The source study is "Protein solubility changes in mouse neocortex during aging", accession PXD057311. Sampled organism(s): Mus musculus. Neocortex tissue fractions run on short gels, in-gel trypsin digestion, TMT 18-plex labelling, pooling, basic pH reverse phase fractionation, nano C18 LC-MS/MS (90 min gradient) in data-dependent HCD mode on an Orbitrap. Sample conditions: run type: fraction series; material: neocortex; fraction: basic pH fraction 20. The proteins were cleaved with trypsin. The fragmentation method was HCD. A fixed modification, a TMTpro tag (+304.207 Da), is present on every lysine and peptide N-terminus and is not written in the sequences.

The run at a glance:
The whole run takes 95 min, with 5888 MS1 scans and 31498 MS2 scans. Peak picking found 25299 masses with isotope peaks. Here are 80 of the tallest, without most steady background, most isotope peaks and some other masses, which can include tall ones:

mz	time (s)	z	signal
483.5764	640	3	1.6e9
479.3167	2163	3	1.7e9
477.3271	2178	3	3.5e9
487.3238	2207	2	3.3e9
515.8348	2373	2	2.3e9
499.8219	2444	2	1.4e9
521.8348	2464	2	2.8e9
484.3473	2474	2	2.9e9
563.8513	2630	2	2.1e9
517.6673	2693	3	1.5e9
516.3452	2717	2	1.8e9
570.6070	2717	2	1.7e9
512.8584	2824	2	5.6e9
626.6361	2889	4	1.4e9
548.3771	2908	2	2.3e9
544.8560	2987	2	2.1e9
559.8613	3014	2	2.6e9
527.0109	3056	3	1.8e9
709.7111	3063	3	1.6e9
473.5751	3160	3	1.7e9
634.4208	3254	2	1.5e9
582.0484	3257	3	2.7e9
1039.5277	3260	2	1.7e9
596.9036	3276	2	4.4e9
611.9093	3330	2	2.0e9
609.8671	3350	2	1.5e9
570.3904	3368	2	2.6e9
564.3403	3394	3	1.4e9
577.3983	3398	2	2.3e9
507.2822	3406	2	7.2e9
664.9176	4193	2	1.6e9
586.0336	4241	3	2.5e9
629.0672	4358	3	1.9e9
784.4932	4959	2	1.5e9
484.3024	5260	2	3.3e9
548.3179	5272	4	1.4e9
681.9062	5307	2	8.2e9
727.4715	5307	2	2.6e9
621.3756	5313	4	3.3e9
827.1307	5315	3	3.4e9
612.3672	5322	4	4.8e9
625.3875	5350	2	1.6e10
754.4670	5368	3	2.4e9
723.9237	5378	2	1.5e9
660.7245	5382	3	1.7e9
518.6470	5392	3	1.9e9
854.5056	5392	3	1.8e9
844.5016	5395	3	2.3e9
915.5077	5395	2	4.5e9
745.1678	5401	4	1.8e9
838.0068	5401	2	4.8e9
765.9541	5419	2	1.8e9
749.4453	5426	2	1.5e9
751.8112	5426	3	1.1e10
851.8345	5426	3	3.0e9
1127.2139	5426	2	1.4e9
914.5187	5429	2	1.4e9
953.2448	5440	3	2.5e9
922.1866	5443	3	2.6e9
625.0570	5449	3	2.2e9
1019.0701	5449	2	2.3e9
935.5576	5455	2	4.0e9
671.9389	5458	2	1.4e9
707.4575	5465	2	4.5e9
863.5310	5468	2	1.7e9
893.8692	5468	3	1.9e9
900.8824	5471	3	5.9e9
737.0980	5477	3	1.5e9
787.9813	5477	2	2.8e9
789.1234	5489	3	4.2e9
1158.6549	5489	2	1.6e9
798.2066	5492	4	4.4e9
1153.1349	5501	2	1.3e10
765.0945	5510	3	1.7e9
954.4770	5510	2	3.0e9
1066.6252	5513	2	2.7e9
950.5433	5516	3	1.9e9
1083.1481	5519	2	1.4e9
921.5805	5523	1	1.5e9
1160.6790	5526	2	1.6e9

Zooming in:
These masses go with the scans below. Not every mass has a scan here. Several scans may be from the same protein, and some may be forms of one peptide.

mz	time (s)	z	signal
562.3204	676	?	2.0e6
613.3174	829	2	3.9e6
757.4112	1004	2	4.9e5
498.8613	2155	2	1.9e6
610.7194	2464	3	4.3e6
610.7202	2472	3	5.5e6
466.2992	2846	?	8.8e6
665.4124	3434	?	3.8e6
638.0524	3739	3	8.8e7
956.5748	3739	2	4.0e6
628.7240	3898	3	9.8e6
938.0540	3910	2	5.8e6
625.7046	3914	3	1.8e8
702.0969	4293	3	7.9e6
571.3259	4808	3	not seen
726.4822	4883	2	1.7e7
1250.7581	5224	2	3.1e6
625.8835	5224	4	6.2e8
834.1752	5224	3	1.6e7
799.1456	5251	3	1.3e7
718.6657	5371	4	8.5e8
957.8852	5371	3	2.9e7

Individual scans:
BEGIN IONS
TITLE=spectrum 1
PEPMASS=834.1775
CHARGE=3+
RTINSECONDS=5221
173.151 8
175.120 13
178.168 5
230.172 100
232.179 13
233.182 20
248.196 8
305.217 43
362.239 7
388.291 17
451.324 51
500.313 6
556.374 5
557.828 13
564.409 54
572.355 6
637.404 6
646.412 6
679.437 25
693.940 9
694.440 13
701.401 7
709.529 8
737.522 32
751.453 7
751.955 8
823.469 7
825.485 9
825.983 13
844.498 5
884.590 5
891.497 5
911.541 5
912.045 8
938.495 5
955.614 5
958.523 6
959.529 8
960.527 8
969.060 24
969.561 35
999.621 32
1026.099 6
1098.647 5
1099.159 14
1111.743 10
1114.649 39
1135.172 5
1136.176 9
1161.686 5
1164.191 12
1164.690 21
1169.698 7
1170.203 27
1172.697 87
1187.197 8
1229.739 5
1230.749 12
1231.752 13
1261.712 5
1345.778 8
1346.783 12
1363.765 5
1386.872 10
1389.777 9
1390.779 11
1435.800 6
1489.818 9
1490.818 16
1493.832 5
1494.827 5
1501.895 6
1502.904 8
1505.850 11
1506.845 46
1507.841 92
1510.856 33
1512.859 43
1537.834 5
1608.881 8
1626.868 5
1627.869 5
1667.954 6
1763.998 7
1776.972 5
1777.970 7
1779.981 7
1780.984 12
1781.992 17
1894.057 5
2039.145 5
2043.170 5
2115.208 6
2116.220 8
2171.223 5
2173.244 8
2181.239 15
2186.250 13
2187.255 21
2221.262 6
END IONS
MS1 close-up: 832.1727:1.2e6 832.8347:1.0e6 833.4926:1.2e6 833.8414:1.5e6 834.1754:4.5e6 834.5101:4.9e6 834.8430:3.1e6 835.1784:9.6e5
Assignment: KFDDFQKDLK
Chance of being right: 99%
Also possible: -
Marked peaks: 305.217 [cleaved tag] | 451.324 [y1] | 500.313 [b3++] | 556.374 [y4++] | 557.828 [b4++] | 564.409 [y2] | 679.437 [y3] | 693.940 [y6++] | 694.440 [y6++ isotope] | 709.529 [a1] | 737.522 [b1] | 751.453 [y7++] | 751.955 [y7++ isotope] | 823.469 [int(DFQK)] | 884.590 [b2] | 911.541 [b7++] | 912.045 [b7++ isotope] | 969.060 [b8++] | 969.561 [b8++ isotope] | 999.621 [b3] | 1111.743 [y4] | 1114.649 [b4] | 1261.712 [b5] | 1386.872 [y6] | 1389.777 [b6] | 1390.779 [b6 isotope] | 1501.895 [y7] | 1502.904 [y7 isotope] | 1763.998 [y9]

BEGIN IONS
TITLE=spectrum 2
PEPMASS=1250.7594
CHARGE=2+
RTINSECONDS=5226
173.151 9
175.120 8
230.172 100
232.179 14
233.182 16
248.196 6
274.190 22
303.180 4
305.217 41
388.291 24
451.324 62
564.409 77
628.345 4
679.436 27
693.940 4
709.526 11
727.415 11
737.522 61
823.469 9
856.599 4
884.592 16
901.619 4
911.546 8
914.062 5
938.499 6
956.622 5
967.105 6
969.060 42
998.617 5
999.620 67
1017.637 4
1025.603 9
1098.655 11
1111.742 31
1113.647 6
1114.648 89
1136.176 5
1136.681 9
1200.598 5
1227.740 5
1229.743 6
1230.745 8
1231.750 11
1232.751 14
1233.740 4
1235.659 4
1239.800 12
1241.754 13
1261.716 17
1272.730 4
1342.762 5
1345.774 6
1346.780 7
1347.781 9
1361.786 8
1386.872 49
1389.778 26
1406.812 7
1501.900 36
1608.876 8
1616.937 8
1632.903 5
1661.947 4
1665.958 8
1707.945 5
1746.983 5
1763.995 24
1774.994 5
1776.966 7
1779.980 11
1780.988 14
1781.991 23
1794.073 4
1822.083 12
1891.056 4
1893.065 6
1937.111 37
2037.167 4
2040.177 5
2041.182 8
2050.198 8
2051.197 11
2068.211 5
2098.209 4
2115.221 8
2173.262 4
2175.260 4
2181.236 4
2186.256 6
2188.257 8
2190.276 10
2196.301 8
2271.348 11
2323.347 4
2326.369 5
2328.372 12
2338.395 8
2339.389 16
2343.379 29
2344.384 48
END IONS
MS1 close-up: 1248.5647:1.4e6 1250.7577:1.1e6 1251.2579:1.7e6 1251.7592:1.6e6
Same neutral mass as scan 1, at another charge and at about the same time. Shared peaks include scan 1's y1, y2, y3, y4, y6, y6++, y7 and y9.
Assignment: KFDDFQKDLK
Chance of being right: 99%
Also possible: -
Marked peaks: 305.217 [cleaved tag] | 451.324 [y1] | 564.409 [y2] | 679.436 [y3] | 693.940 [y6++] | 709.526 [a1] | 737.522 [b1] | 823.469 [int(DFQK)] | 856.599 [a2] | 884.592 [b2] | 911.546 [b7++] | 969.060 [b8++] | 999.620 [b3] | 1025.603 [b9++] | 1111.742 [y4] | 1114.648 [b4] | 1239.800 [y5] | 1241.754 [prec-H2O++] | 1261.716 [b5] | 1361.786 [a6] | 1386.872 [y6] | 1389.778 [b6] | 1501.900 [y7] | 1616.937 [y8] | 1746.983 [y9-NH3] | 1763.995 [y9] | 1822.083 [b7] | 1937.111 [b8] | 2050.198 [b9] | 2051.197 [b9 isotope]

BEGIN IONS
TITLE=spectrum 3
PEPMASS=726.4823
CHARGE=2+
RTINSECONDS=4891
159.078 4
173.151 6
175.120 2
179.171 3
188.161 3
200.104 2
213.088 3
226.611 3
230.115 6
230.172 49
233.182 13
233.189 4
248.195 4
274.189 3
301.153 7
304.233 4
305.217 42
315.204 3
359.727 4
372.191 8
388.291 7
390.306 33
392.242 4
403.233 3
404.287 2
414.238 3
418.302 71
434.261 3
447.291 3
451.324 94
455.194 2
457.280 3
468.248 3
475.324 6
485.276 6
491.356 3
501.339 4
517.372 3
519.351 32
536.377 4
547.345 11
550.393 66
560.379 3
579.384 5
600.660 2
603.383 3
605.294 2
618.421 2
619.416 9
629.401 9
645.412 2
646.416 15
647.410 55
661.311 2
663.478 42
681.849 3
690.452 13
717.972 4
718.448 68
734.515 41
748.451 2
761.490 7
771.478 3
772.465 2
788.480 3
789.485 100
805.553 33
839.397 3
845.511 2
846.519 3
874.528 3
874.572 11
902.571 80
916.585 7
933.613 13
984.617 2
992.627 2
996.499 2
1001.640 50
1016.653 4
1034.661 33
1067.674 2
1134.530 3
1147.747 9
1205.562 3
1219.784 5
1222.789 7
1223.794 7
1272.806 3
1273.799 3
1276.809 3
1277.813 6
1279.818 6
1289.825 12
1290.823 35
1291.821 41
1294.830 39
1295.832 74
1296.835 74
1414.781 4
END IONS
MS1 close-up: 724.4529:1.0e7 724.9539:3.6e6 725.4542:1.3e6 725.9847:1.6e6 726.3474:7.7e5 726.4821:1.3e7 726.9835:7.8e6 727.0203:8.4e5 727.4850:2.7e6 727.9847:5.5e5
Assignment: LTQAAIVK
Chance of being right: 99%
Also possible: -
Marked peaks: 200.104 [int(QA)] | 230.115 [int(TQ)] | 301.153 [int(TQA)] | 305.217 [cleaved tag] | 372.191 [int(TQAA)] | 390.306 [a1] | 418.302 [b1] | 451.324 [y1] | 491.356 [a2] | 501.339 [b2-H2O] | 519.351 [b2] | 550.393 [y2] | 619.416 [a3] | 629.401 [b3-H2O] | 647.410 [b3] | 663.478 [y3] | 690.452 [a4] | 717.972 [prec-NH3++] | 718.448 [b4] | 734.515 [y4] | 761.490 [a5] | 771.478 [b5-H2O] | 772.465 [b5-NH3] | 789.485 [b5] | 805.553 [y5] | 874.572 [a6] | 902.571 [b6] | 916.585 [y6-NH3] | 933.613 [y6] | 984.617 [b7-NH3] | 1001.640 [b7] | 1016.653 [y7-H2O] | 1034.661 [y7]

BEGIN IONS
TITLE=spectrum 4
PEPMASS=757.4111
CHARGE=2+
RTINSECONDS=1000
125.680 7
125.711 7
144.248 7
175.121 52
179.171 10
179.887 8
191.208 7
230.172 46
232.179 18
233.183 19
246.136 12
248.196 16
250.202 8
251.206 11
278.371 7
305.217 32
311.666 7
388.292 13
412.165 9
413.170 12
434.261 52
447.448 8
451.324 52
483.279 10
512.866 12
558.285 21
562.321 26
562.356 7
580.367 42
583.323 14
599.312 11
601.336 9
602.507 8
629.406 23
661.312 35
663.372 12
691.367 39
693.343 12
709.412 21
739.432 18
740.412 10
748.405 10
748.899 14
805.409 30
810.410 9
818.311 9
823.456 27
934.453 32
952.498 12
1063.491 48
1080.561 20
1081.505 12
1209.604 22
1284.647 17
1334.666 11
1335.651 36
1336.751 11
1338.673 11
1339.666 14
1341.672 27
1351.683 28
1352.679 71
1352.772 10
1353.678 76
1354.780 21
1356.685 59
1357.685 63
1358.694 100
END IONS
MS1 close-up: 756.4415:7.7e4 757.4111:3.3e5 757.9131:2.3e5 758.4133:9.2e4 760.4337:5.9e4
Assignment: EQENEEK
Chance of being right: 99%
Also possible: -
Marked peaks: 305.217 [cleaved tag] | 434.261 [b1] | 451.324 [y1] | 562.321 [b2] | 562.356 [y2-H2O] | 580.367 [y2] | 663.372 [a3] | 691.367 [b3] | 709.412 [y3] | 748.405 [prec-H2O++] | 748.899 [prec-NH3++] | 805.409 [b4] | 823.456 [y4] | 934.453 [b5] | 952.498 [y5] | 1063.491 [b6] | 1080.561 [y6]

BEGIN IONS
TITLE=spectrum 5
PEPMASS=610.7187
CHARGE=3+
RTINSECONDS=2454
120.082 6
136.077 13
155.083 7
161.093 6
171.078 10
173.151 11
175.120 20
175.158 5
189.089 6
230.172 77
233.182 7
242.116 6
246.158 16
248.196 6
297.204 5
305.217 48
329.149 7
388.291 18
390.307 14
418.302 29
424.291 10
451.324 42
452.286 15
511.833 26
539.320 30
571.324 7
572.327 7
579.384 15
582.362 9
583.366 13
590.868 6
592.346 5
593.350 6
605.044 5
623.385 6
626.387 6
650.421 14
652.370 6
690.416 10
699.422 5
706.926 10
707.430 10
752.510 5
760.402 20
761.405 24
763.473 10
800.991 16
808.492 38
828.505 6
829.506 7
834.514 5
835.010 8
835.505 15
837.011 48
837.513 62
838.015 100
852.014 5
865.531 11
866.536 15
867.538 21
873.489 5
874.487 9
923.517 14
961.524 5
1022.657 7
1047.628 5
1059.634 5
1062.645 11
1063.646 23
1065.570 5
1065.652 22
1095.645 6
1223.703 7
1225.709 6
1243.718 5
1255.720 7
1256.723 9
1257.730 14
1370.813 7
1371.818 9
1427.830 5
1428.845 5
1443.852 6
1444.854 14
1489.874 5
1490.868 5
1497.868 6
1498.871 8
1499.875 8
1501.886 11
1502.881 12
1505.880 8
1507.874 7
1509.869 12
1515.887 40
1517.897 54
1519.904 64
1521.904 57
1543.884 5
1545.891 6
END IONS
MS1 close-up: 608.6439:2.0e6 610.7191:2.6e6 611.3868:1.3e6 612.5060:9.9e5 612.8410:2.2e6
Assignment: LGKDGTAQK
Chance of being right: 99%
Also possible: -
Marked peaks: 305.217 [cleaved tag] | 390.307 [a1] | 418.302 [b1] | 451.324 [y1] | 511.833 [b4++] | 579.384 [y2] | 590.868 [b6++] | 605.044 [prec-NH3+++] | 626.387 [b7++] | 650.421 [y3] | 690.416 [b8++] | 706.926 [y8++] | 707.430 [y8++ isotope] | 808.492 [y5] | 923.517 [y6] | 1022.657 [b4] | 1062.645 [b5-NH3]

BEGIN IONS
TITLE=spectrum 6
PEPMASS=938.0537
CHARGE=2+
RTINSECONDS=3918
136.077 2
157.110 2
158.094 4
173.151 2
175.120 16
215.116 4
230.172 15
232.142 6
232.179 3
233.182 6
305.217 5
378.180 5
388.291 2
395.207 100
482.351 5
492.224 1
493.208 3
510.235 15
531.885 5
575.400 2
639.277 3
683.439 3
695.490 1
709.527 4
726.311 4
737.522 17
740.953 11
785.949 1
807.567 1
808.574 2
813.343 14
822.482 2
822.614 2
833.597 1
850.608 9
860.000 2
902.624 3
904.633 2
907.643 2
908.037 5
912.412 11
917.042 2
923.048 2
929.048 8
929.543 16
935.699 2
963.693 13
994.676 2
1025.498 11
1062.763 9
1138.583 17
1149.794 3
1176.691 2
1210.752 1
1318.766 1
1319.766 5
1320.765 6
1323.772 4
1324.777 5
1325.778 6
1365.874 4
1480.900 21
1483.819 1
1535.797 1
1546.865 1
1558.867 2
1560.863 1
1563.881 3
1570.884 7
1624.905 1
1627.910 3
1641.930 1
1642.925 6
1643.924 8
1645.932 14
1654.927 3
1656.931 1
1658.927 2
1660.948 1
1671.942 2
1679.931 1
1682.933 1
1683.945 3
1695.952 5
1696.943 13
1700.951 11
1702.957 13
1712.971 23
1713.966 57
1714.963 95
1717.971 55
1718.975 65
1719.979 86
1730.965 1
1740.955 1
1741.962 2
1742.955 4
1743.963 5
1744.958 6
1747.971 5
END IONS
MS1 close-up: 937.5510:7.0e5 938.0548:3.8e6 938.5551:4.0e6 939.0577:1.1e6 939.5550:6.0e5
Assignment: KLLVSSEDYGR
Chance of being right: 99%
Also possible: -
Marked peaks: 136.077 [immonium Y] | 157.110 [y1-H2O] | 158.094 [y1-NH3] | 175.120 [y1] | 215.116 [y2-NH3] | 232.142 [y2] | 305.217 [cleaved tag] | 378.180 [y3-NH3] | 395.207 [y3] | 492.224 [y4-H2O] | 493.208 [y4-NH3] | 510.235 [y4] | 575.400 [b5++] | 639.277 [y5] | 683.439 [b7++] | 709.527 [a1] | 726.311 [y6] | 737.522 [b1] | 740.953 [b8++] | 813.343 [y7] | 822.482 [b9++] | 822.614 [a2] | 850.608 [b2] | 912.412 [y8] | 929.048 [prec-H2O++] | 929.543 [prec-NH3++] | 935.699 [a3] | 963.693 [b3] | 1025.498 [y9] | 1062.763 [b4] | 1138.583 [y10] | 1149.794 [b5] | 1365.874 [b7] | 1480.900 [b8] | 1683.945 [b10-NH3]

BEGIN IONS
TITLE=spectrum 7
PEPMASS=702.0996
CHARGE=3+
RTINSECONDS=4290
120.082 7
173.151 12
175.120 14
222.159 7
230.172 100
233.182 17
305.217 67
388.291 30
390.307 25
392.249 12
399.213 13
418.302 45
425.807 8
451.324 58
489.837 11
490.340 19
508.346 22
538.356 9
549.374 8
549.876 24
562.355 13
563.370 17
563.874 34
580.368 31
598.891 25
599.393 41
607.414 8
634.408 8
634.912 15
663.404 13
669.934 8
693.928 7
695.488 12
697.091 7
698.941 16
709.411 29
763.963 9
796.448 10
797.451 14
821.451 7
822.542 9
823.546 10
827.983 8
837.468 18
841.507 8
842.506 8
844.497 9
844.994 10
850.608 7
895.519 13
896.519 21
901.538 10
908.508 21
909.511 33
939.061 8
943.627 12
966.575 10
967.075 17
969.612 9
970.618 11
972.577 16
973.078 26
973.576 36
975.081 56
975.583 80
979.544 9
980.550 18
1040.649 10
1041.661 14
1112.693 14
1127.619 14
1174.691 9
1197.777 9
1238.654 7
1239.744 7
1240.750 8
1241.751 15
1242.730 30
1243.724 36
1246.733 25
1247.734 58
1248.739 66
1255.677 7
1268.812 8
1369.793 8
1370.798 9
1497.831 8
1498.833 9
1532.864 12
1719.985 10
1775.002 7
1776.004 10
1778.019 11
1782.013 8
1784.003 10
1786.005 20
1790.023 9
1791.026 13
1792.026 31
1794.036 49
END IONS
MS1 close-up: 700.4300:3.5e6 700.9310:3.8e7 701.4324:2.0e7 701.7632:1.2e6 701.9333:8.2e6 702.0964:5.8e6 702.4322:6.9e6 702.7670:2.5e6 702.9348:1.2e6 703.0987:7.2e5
Assignment: IKQFAAQEEK
Chance of being right: 99%
Also possible: -
Marked peaks: 120.082 [immonium F] | 305.217 [cleaved tag] | 390.307 [a1] | 418.302 [b1] | 425.807 [b2++] | 451.324 [y1] | 489.837 [b3++] | 562.355 [y2-H2O] | 563.370 [b4++] | 580.368 [y2] | 598.891 [b5++] | 634.408 [b6++] | 709.411 [y3] | 837.468 [y4] | 850.608 [b2] | 908.508 [y5] | 979.544 [y6]

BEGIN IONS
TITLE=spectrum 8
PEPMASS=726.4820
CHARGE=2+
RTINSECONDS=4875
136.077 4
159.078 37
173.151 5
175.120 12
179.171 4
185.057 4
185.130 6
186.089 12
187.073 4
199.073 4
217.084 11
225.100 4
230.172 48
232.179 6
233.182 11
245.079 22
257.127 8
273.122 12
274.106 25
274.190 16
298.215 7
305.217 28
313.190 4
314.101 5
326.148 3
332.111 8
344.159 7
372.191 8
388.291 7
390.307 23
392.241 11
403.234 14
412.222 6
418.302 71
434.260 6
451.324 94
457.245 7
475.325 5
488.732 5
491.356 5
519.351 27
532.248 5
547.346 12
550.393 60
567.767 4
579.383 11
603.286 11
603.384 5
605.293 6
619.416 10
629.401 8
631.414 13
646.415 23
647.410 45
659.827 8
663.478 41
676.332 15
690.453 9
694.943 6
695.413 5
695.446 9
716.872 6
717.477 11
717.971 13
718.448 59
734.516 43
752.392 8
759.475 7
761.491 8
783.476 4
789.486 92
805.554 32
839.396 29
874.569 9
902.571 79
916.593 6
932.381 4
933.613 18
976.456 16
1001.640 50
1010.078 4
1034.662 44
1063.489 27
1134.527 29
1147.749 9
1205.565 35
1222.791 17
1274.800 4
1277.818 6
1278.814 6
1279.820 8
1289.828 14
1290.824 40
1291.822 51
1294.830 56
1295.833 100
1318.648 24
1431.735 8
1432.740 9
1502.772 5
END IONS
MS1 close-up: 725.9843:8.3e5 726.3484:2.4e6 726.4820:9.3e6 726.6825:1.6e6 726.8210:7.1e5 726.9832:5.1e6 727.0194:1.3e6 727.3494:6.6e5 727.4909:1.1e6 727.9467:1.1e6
The same precursor as scan 3 and at about the same time. Shared peaks include scan 3's b7, y1, y2, y3, y4, y5, y6 and y7.
Assignment: LTQAAIVK
Chance of being right: 99%
Also possible: -
Marked peaks: 185.130 [int(AI)] | 305.217 [cleaved tag] | 372.191 [int(TQAA)] | 390.307 [a1] | 418.302 [b1] | 451.324 [y1] | 491.356 [a2] | 519.351 [b2] | 550.393 [y2] | 619.416 [a3] | 629.401 [b3-H2O] | 647.410 [b3] | 663.478 [y3] | 690.453 [a4] | 717.477 [prec-H2O++] | 717.971 [prec-NH3++] | 718.448 [b4] | 734.516 [y4] | 761.491 [a5] | 789.486 [b5] | 805.554 [y5] | 902.571 [b6] | 916.593 [y6-NH3] | 933.613 [y6] | 1001.640 [b7] | 1034.662 [y7]

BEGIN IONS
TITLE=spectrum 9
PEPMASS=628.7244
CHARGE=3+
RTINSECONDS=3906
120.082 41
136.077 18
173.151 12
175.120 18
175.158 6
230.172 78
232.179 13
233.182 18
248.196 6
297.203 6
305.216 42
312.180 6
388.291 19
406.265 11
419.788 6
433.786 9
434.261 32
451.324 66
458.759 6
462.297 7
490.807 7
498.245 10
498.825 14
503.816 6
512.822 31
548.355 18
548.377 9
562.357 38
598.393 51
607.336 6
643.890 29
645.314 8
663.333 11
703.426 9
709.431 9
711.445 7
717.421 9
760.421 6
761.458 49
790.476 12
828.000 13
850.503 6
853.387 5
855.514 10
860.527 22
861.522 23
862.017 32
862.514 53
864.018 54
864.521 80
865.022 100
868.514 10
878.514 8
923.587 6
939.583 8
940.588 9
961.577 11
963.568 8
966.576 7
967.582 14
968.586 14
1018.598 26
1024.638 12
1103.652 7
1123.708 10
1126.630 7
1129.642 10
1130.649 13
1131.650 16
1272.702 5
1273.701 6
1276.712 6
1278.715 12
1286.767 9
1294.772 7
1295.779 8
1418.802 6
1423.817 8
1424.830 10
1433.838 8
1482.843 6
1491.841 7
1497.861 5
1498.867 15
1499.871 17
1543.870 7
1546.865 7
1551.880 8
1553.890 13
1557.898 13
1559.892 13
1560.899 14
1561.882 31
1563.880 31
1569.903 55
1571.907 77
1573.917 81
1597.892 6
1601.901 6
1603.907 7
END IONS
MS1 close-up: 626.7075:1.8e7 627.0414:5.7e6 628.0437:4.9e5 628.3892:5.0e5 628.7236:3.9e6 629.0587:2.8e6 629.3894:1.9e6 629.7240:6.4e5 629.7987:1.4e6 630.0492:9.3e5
Assignment: EKGTVYFK
Chance of being right: 99%
Also possible: -
Marked peaks: 120.082 [immonium F] | 136.077 [immonium Y] | 305.216 [cleaved tag] | 406.265 [a1] | 433.786 [b2++] | 434.261 [b1] | 451.324 [y1] | 462.297 [b3++] | 503.816 [b4-H2O++] | 512.822 [b4++] | 562.357 [b5++] | 598.393 [y2] | 643.890 [b6++] | 717.421 [b7++] | 761.458 [y3] | 860.527 [y4] | 923.587 [b3] | 961.577 [y5] | 1018.598 [y6] | 1024.638 [b4] | 1123.708 [b5] | 1286.767 [b6] | 1433.838 [b7]

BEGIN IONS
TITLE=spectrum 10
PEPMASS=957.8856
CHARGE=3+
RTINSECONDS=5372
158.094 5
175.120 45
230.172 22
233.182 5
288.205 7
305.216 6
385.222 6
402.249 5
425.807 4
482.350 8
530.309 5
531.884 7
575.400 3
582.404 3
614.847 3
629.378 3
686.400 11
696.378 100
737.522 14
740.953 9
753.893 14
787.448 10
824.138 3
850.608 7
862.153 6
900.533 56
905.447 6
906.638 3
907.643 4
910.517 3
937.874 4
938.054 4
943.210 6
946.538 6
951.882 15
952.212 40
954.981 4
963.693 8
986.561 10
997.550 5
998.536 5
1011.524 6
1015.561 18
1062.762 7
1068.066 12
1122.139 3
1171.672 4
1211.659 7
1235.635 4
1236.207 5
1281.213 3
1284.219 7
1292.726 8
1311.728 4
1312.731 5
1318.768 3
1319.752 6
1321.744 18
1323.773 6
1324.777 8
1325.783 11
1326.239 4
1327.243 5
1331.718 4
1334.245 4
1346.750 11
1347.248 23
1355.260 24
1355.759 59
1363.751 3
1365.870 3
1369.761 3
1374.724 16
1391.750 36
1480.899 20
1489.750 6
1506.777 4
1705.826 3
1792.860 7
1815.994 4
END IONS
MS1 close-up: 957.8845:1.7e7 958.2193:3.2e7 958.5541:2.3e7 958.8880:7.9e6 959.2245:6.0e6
Compared with scan 6, this peptide measures about 996.54 Da heavier. The peaks in common include scan 6's b2, b3, b4, b5++, b7, b8, b8++ and y1. Shifted by that mass: scan 6's y3 to 1391.750 (y12 here), y4 to 1506.777 (y13 here).
Assignment: KLLVSSEDYGRDLTGVQNLR
Chance of being right: 99%
Also possible: -
Marked peaks: 158.094 [y1-NH3] | 175.120 [y1] | 288.205 [y2] | 305.216 [cleaved tag] | 385.222 [y3-NH3] | 402.249 [y3] | 425.807 [b2++] | 482.350 [b3++] | 530.309 [y4] | 531.884 [b4++] | 575.400 [b5++] | 614.847 [y11++] | 629.378 [y5] | 686.400 [y6] | 696.378 [y12++] | 737.522 [b1] | 740.953 [b8++] | 753.893 [y13++] | 787.448 [y7] | 850.608 [b2] | 900.533 [y8] | 905.447 [y16++] | 951.882 [prec-H2O+++] | 952.212 [prec-NH3+++] | 954.981 [y17++] | 963.693 [b3] | 986.561 [b12++] | 997.550 [y9-H2O] | 998.536 [y9-NH3] | 1011.524 [y18++] | 1015.561 [y9] | 1062.762 [b4] | 1068.066 [y19++] | 1122.139 [b15++] | 1171.672 [y10] | 1211.659 [y11-NH3] | 1284.219 [b18-NH3++] | 1292.726 [b18++] | 1365.870 [b7] | 1374.724 [y12-NH3] | 1391.750 [y12] | 1480.899 [b8] | 1489.750 [y13-NH3] | 1506.777 [y13] | 1705.826 [y15-NH3] | 1792.860 [y16-NH3]

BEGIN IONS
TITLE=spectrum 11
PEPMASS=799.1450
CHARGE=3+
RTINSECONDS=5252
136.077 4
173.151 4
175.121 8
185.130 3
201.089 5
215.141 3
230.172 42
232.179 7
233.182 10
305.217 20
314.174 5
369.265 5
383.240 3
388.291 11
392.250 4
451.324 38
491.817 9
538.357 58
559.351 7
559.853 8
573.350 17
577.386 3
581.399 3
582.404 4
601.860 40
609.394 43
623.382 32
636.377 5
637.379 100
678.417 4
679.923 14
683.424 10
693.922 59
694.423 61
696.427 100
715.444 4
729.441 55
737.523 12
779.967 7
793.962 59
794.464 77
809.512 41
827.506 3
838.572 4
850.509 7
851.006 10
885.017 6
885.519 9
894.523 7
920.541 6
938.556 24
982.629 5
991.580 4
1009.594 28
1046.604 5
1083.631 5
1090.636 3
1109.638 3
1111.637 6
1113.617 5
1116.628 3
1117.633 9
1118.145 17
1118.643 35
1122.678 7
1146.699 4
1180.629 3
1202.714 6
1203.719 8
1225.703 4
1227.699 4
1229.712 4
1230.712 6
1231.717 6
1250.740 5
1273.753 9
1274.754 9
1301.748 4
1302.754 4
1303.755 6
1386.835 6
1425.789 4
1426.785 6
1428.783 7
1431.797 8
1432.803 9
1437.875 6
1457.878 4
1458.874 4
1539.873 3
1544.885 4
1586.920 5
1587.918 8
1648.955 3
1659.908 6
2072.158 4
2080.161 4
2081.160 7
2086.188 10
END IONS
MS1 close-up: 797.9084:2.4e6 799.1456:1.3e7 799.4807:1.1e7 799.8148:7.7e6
Assignment: KTGSYGALAEISASK
Chance of being right: 99%
Also possible: -
Marked peaks: 136.077 [immonium Y] | 185.130 [int(AL)] | 201.089 [int(AE)] | 305.217 [cleaved tag] | 314.174 [int(LAE)] | 369.265 [b1++] | 451.324 [y1] | 491.817 [b4++] | 538.357 [y2] | 573.350 [b5++] | 601.860 [b6++] | 609.394 [y3] | 637.379 [b7++] | 678.417 [y4-H2O] | 693.922 [b8++] | 694.423 [b8++ isotope] | 696.427 [y4] | 729.441 [b9++] | 737.523 [b1] | 793.962 [b10++] | 794.464 [b10++ isotope] | 809.512 [y5] | 838.572 [b2] | 850.509 [b11++] | 851.006 [b11++ isotope] | 885.017 [b12-H2O++] | 885.519 [b12-H2O++ isotope] | 920.541 [y6-H2O] | 938.556 [y6] | 982.629 [b4] | 991.580 [y7-H2O] | 1009.594 [y7] | 1122.678 [y8] | 1202.714 [b6] | 1203.719 [b6 isotope] | 1250.740 [y10] | 1273.753 [b7] | 1274.754 [b7 isotope] | 1386.835 [b8] | 1457.878 [b9] | 1458.874 [b9 isotope] | 1586.920 [b10] | 1587.918 [b10 isotope]

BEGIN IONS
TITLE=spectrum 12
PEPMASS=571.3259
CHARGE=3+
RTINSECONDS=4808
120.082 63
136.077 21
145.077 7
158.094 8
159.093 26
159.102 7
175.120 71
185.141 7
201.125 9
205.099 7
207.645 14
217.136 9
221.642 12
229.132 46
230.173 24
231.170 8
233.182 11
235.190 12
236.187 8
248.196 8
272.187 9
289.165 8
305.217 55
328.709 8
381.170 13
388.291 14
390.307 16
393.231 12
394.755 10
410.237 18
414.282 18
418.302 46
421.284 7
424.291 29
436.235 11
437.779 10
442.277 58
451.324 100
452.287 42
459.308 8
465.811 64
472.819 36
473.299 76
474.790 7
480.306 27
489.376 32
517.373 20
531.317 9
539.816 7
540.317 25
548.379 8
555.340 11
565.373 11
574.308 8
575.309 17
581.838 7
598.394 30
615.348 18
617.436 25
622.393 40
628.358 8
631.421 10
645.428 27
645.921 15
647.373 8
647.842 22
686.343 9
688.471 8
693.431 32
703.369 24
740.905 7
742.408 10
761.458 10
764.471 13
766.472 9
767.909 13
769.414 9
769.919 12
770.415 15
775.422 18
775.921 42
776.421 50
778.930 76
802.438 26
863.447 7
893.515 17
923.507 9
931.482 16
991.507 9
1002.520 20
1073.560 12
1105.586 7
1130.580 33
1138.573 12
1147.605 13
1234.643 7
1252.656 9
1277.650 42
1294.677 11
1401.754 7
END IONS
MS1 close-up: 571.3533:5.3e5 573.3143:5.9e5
Assignment: LFGAAEVQRFNR
Chance of being right: 99%
Also possible: -
Marked peaks: 120.082 [immonium F] | 158.094 [y1-NH3] | 175.120 [y1] | 289.165 [y2] | 305.217 [cleaved tag] | 390.307 [a1] | 410.237 [y6++] | 418.302 [b1] | 436.235 [y3] | 565.373 [b2] | 574.308 [y10++] | 575.309 [y4-NH3] | 622.393 [b3] | 647.842 [y11++] | 693.431 [b4] | 703.369 [y5-NH3] | 764.471 [b5] | 802.438 [y6-NH3] | 893.515 [b6] | 931.482 [y7-NH3] | 1002.520 [y8-NH3] | 1073.560 [y9-NH3] | 1130.580 [y10-NH3] | 1147.605 [y10] | 1277.650 [y11-NH3] | 1294.677 [y11]

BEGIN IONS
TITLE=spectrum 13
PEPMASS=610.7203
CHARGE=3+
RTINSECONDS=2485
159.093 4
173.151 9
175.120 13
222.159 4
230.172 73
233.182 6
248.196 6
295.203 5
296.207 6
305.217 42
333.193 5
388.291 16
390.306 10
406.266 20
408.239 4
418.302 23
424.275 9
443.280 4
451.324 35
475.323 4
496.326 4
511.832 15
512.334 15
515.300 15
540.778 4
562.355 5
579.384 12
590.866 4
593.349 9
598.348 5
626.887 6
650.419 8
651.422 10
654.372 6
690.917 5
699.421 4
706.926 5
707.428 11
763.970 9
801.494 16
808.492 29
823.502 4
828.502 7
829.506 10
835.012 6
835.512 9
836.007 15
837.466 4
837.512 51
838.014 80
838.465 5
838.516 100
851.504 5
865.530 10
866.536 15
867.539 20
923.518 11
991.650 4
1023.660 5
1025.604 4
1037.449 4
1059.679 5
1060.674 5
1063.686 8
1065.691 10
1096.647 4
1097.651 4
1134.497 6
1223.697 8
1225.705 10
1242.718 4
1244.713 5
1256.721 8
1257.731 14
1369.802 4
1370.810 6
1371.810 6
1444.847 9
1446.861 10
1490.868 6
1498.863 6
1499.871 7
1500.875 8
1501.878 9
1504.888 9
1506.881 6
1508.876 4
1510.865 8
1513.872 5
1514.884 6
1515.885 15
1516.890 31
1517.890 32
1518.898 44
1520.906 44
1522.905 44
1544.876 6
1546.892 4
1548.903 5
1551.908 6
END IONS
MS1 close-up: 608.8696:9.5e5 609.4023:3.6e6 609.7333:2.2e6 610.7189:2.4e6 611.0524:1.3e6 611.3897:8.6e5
The same precursor as scan 5. Recurring here: scan 5's b4++, b6++, y1, y2, y3, y5, y6 and y8++.
Assignment: LGKDGTAQK
Chance of being right: 90%
Also possible: -
Marked peaks: 305.217 [cleaved tag] | 390.306 [a1] | 418.302 [b1] | 451.324 [y1] | 475.323 [b2] | 511.832 [b4++] | 512.334 [b4++ isotope] | 562.355 [y2-NH3] | 579.384 [y2] | 590.866 [b6++] | 650.419 [y3] | 706.926 [y8++] | 808.492 [y5] | 923.518 [y6]

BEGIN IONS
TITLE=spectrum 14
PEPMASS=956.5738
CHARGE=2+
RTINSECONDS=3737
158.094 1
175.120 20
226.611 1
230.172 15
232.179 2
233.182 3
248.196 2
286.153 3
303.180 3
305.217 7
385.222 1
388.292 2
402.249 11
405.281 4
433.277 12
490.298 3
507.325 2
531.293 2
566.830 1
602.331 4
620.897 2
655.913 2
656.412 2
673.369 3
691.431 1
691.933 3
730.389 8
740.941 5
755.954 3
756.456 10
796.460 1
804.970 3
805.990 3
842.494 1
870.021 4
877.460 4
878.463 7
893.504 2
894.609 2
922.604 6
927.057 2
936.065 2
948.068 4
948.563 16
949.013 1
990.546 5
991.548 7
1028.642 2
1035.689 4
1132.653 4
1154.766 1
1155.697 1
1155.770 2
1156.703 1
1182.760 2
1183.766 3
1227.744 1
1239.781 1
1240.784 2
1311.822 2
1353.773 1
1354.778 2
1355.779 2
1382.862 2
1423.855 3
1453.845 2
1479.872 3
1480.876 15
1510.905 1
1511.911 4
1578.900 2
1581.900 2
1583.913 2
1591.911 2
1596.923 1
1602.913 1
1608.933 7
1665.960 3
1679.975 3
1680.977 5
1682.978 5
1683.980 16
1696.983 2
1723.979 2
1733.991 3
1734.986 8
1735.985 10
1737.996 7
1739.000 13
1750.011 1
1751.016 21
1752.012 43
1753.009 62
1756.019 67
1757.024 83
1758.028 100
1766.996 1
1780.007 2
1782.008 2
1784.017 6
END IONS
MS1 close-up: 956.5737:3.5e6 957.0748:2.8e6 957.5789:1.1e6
Assignment: QGKLFGAAEVQR
Chance of being right: 99%
Also possible: -
Marked peaks: 158.094 [y1-NH3] | 175.120 [y1] | 286.153 [y2-NH3] | 303.180 [y2] | 305.217 [cleaved tag] | 385.222 [y3-NH3] | 402.249 [y3] | 405.281 [a1] | 433.277 [b1] | 490.298 [b2] | 531.293 [y4] | 602.331 [y5] | 655.913 [b7++] | 656.412 [b7++ isotope] | 673.369 [y6] | 691.431 [b8++] | 730.389 [y7] | 755.954 [b9++] | 877.460 [y8] | 894.609 [a3] | 922.604 [b3] | 948.068 [prec-NH3++] | 990.546 [y9] | 1035.689 [b4] | 1154.766 [a5] | 1155.770 [a5 isotope] | 1182.760 [b5] | 1239.781 [b6] | 1479.872 [y11] | 1510.905 [b9]

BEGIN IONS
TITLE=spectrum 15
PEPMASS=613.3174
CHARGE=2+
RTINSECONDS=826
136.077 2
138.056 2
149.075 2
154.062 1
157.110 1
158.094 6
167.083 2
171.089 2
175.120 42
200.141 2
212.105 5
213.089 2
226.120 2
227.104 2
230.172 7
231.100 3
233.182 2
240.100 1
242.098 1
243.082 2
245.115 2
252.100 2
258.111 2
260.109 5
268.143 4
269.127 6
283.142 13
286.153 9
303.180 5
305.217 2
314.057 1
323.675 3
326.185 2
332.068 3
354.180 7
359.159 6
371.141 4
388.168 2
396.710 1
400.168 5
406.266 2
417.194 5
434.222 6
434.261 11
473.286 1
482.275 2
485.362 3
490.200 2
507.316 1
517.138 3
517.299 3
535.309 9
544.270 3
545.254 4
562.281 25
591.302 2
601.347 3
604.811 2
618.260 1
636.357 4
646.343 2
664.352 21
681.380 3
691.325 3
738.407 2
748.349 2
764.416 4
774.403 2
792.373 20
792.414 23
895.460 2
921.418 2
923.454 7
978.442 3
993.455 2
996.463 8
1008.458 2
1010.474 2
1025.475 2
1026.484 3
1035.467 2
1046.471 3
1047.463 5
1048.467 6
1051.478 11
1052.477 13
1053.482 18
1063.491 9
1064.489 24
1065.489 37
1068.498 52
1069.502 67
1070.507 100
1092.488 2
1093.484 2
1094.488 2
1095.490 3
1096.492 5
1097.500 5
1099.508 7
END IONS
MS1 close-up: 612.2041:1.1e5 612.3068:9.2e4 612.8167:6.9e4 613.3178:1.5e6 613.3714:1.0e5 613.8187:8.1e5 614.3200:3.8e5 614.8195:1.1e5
Assignment: ETEQMQR
Chance of being right: 99%
Also possible: -
Marked peaks: 157.110 [y1-H2O] | 158.094 [y1-NH3] | 175.120 [y1] | 286.153 [y2-NH3] | 303.180 [y2] | 305.217 [cleaved tag] | 359.159 [int(TEQ)] | 388.168 [int(QMQ)] | 406.266 [a1] | 417.194 [y3-NH3] | 434.222 [y3] | 434.261 [b1] | 490.200 [int(TEQM)] | 507.316 [a2] | 517.299 [b2-H2O] | 535.309 [b2] | 544.270 [y4-H2O] | 545.254 [y4-NH3] | 562.281 [y4] | 636.357 [a3] | 646.343 [b3-H2O] | 664.352 [b3] | 691.325 [y5] | 764.416 [a4] | 774.403 [b4-H2O] | 792.373 [y6] | 792.414 [b4] | 895.460 [a5] | 923.454 [b5]

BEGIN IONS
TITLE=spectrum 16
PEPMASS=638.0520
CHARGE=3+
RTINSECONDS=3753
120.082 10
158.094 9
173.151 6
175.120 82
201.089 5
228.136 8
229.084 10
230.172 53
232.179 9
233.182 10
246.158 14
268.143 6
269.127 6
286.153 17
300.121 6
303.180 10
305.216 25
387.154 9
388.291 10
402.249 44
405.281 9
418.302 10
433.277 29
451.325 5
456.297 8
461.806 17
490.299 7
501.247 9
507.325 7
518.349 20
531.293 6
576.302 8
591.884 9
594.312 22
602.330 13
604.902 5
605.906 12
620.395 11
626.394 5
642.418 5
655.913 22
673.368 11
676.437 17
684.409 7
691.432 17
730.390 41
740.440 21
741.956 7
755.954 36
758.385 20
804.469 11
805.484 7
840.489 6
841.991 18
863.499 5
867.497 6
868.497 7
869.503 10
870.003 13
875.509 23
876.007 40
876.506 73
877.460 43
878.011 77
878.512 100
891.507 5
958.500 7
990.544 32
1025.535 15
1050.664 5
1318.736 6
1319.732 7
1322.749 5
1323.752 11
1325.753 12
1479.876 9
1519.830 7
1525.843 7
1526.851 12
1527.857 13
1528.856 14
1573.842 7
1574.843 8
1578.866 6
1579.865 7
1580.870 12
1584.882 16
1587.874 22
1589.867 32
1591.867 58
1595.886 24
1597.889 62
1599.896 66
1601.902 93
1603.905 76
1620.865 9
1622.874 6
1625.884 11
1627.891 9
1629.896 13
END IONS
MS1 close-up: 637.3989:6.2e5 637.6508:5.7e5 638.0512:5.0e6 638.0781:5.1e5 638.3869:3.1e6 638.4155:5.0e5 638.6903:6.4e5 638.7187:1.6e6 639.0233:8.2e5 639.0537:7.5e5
Same neutral mass as scan 14, at another charge and at about the same time. The peaks in common include that scan's y3, y4, y5, y6, y7, y8, y9 and y11.
Assignment: QGKLFGAAEVQR
Chance of being right: 99%
Also possible: -
Marked peaks: 120.082 [immonium F] | 158.094 [y1-NH3] | 175.120 [y1] | 286.153 [y2-NH3] | 303.180 [y2] | 305.216 [cleaved tag] | 402.249 [y3] | 405.281 [a1] | 433.277 [b1] | 461.806 [b3++] | 490.299 [b2] | 518.349 [b4++] | 531.293 [y4] | 591.884 [b5++] | 602.330 [y5] | 620.395 [b6++] | 655.913 [b7++] | 673.368 [y6] | 691.432 [b8++] | 730.390 [y7] | 740.440 [y11++] | 755.954 [b9++] | 805.484 [b10++] | 877.460 [y8] | 990.544 [y9] | 1479.876 [y11]

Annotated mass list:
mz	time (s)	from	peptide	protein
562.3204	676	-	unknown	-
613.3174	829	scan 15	ETEQMQR	Slk
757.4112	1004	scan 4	EQENEEK	Ppp1r12a
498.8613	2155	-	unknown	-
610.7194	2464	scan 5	LGKDGTAQK	Slk
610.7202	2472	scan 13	LGKDGTAQK	Slk
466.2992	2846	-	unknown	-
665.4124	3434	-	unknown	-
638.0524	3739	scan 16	QGKLFGAAEVQR	Sptan1
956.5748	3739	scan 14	QGKLFGAAEVQR	Sptan1
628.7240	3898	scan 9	EKGTVYFK	Fkbp5
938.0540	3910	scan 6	KLLVSSEDYGR	Sptan1
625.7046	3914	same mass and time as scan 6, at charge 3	KLLVSSEDYGR	Sptan1
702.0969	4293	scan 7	IKQFAAQEEK	Slk
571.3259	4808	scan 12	LFGAAEVQRFNR	Sptan1
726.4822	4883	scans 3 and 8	LTQAAIVK	Fkbp5
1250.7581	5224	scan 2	KFDDFQKDLK	Sptan1
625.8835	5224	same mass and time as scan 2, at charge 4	KFDDFQKDLK	Sptan1
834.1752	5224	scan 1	KFDDFQKDLK	Sptan1
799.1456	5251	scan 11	KTGSYGALAEISASK	Ppp1r12a
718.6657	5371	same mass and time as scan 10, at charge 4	KLLVSSEDYGRDLTGVQNLR	Sptan1
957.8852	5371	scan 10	KLLVSSEDYGRDLTGVQNLR	Sptan1

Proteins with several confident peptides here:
- Scans 1, 2, 6, 10, 12, 14 and 16: 5 peptides of Spectrin alpha chain, non-erythrocytic 1 (Sptan1, P16546). These scans cover residues 248-262, 1132-1141 and 1784-1803 of its 2472 residues.
- Scans 3, 8 and 9: 2 peptides of Peptidyl-prolyl cis-trans isomerase FKBP5 (Fkbp5, Q64378). These scans cover residues 265-280 of its 456 residues.
- Scans 4 and 11: 2 peptides of Protein phosphatase 1 regulatory subunit 12A (Ppp1r12a, Q9DBR7). These scans cover residues 442-456 and 719-725 of its 1029 residues.
- Scans 5, 7, 13 and 15: 3 peptides of STE20-like serine/threonine-protein kinase (Slk, O54988). These scans cover residues 527-535, 1043-1049 and 1103-1112 of its 1233 residues.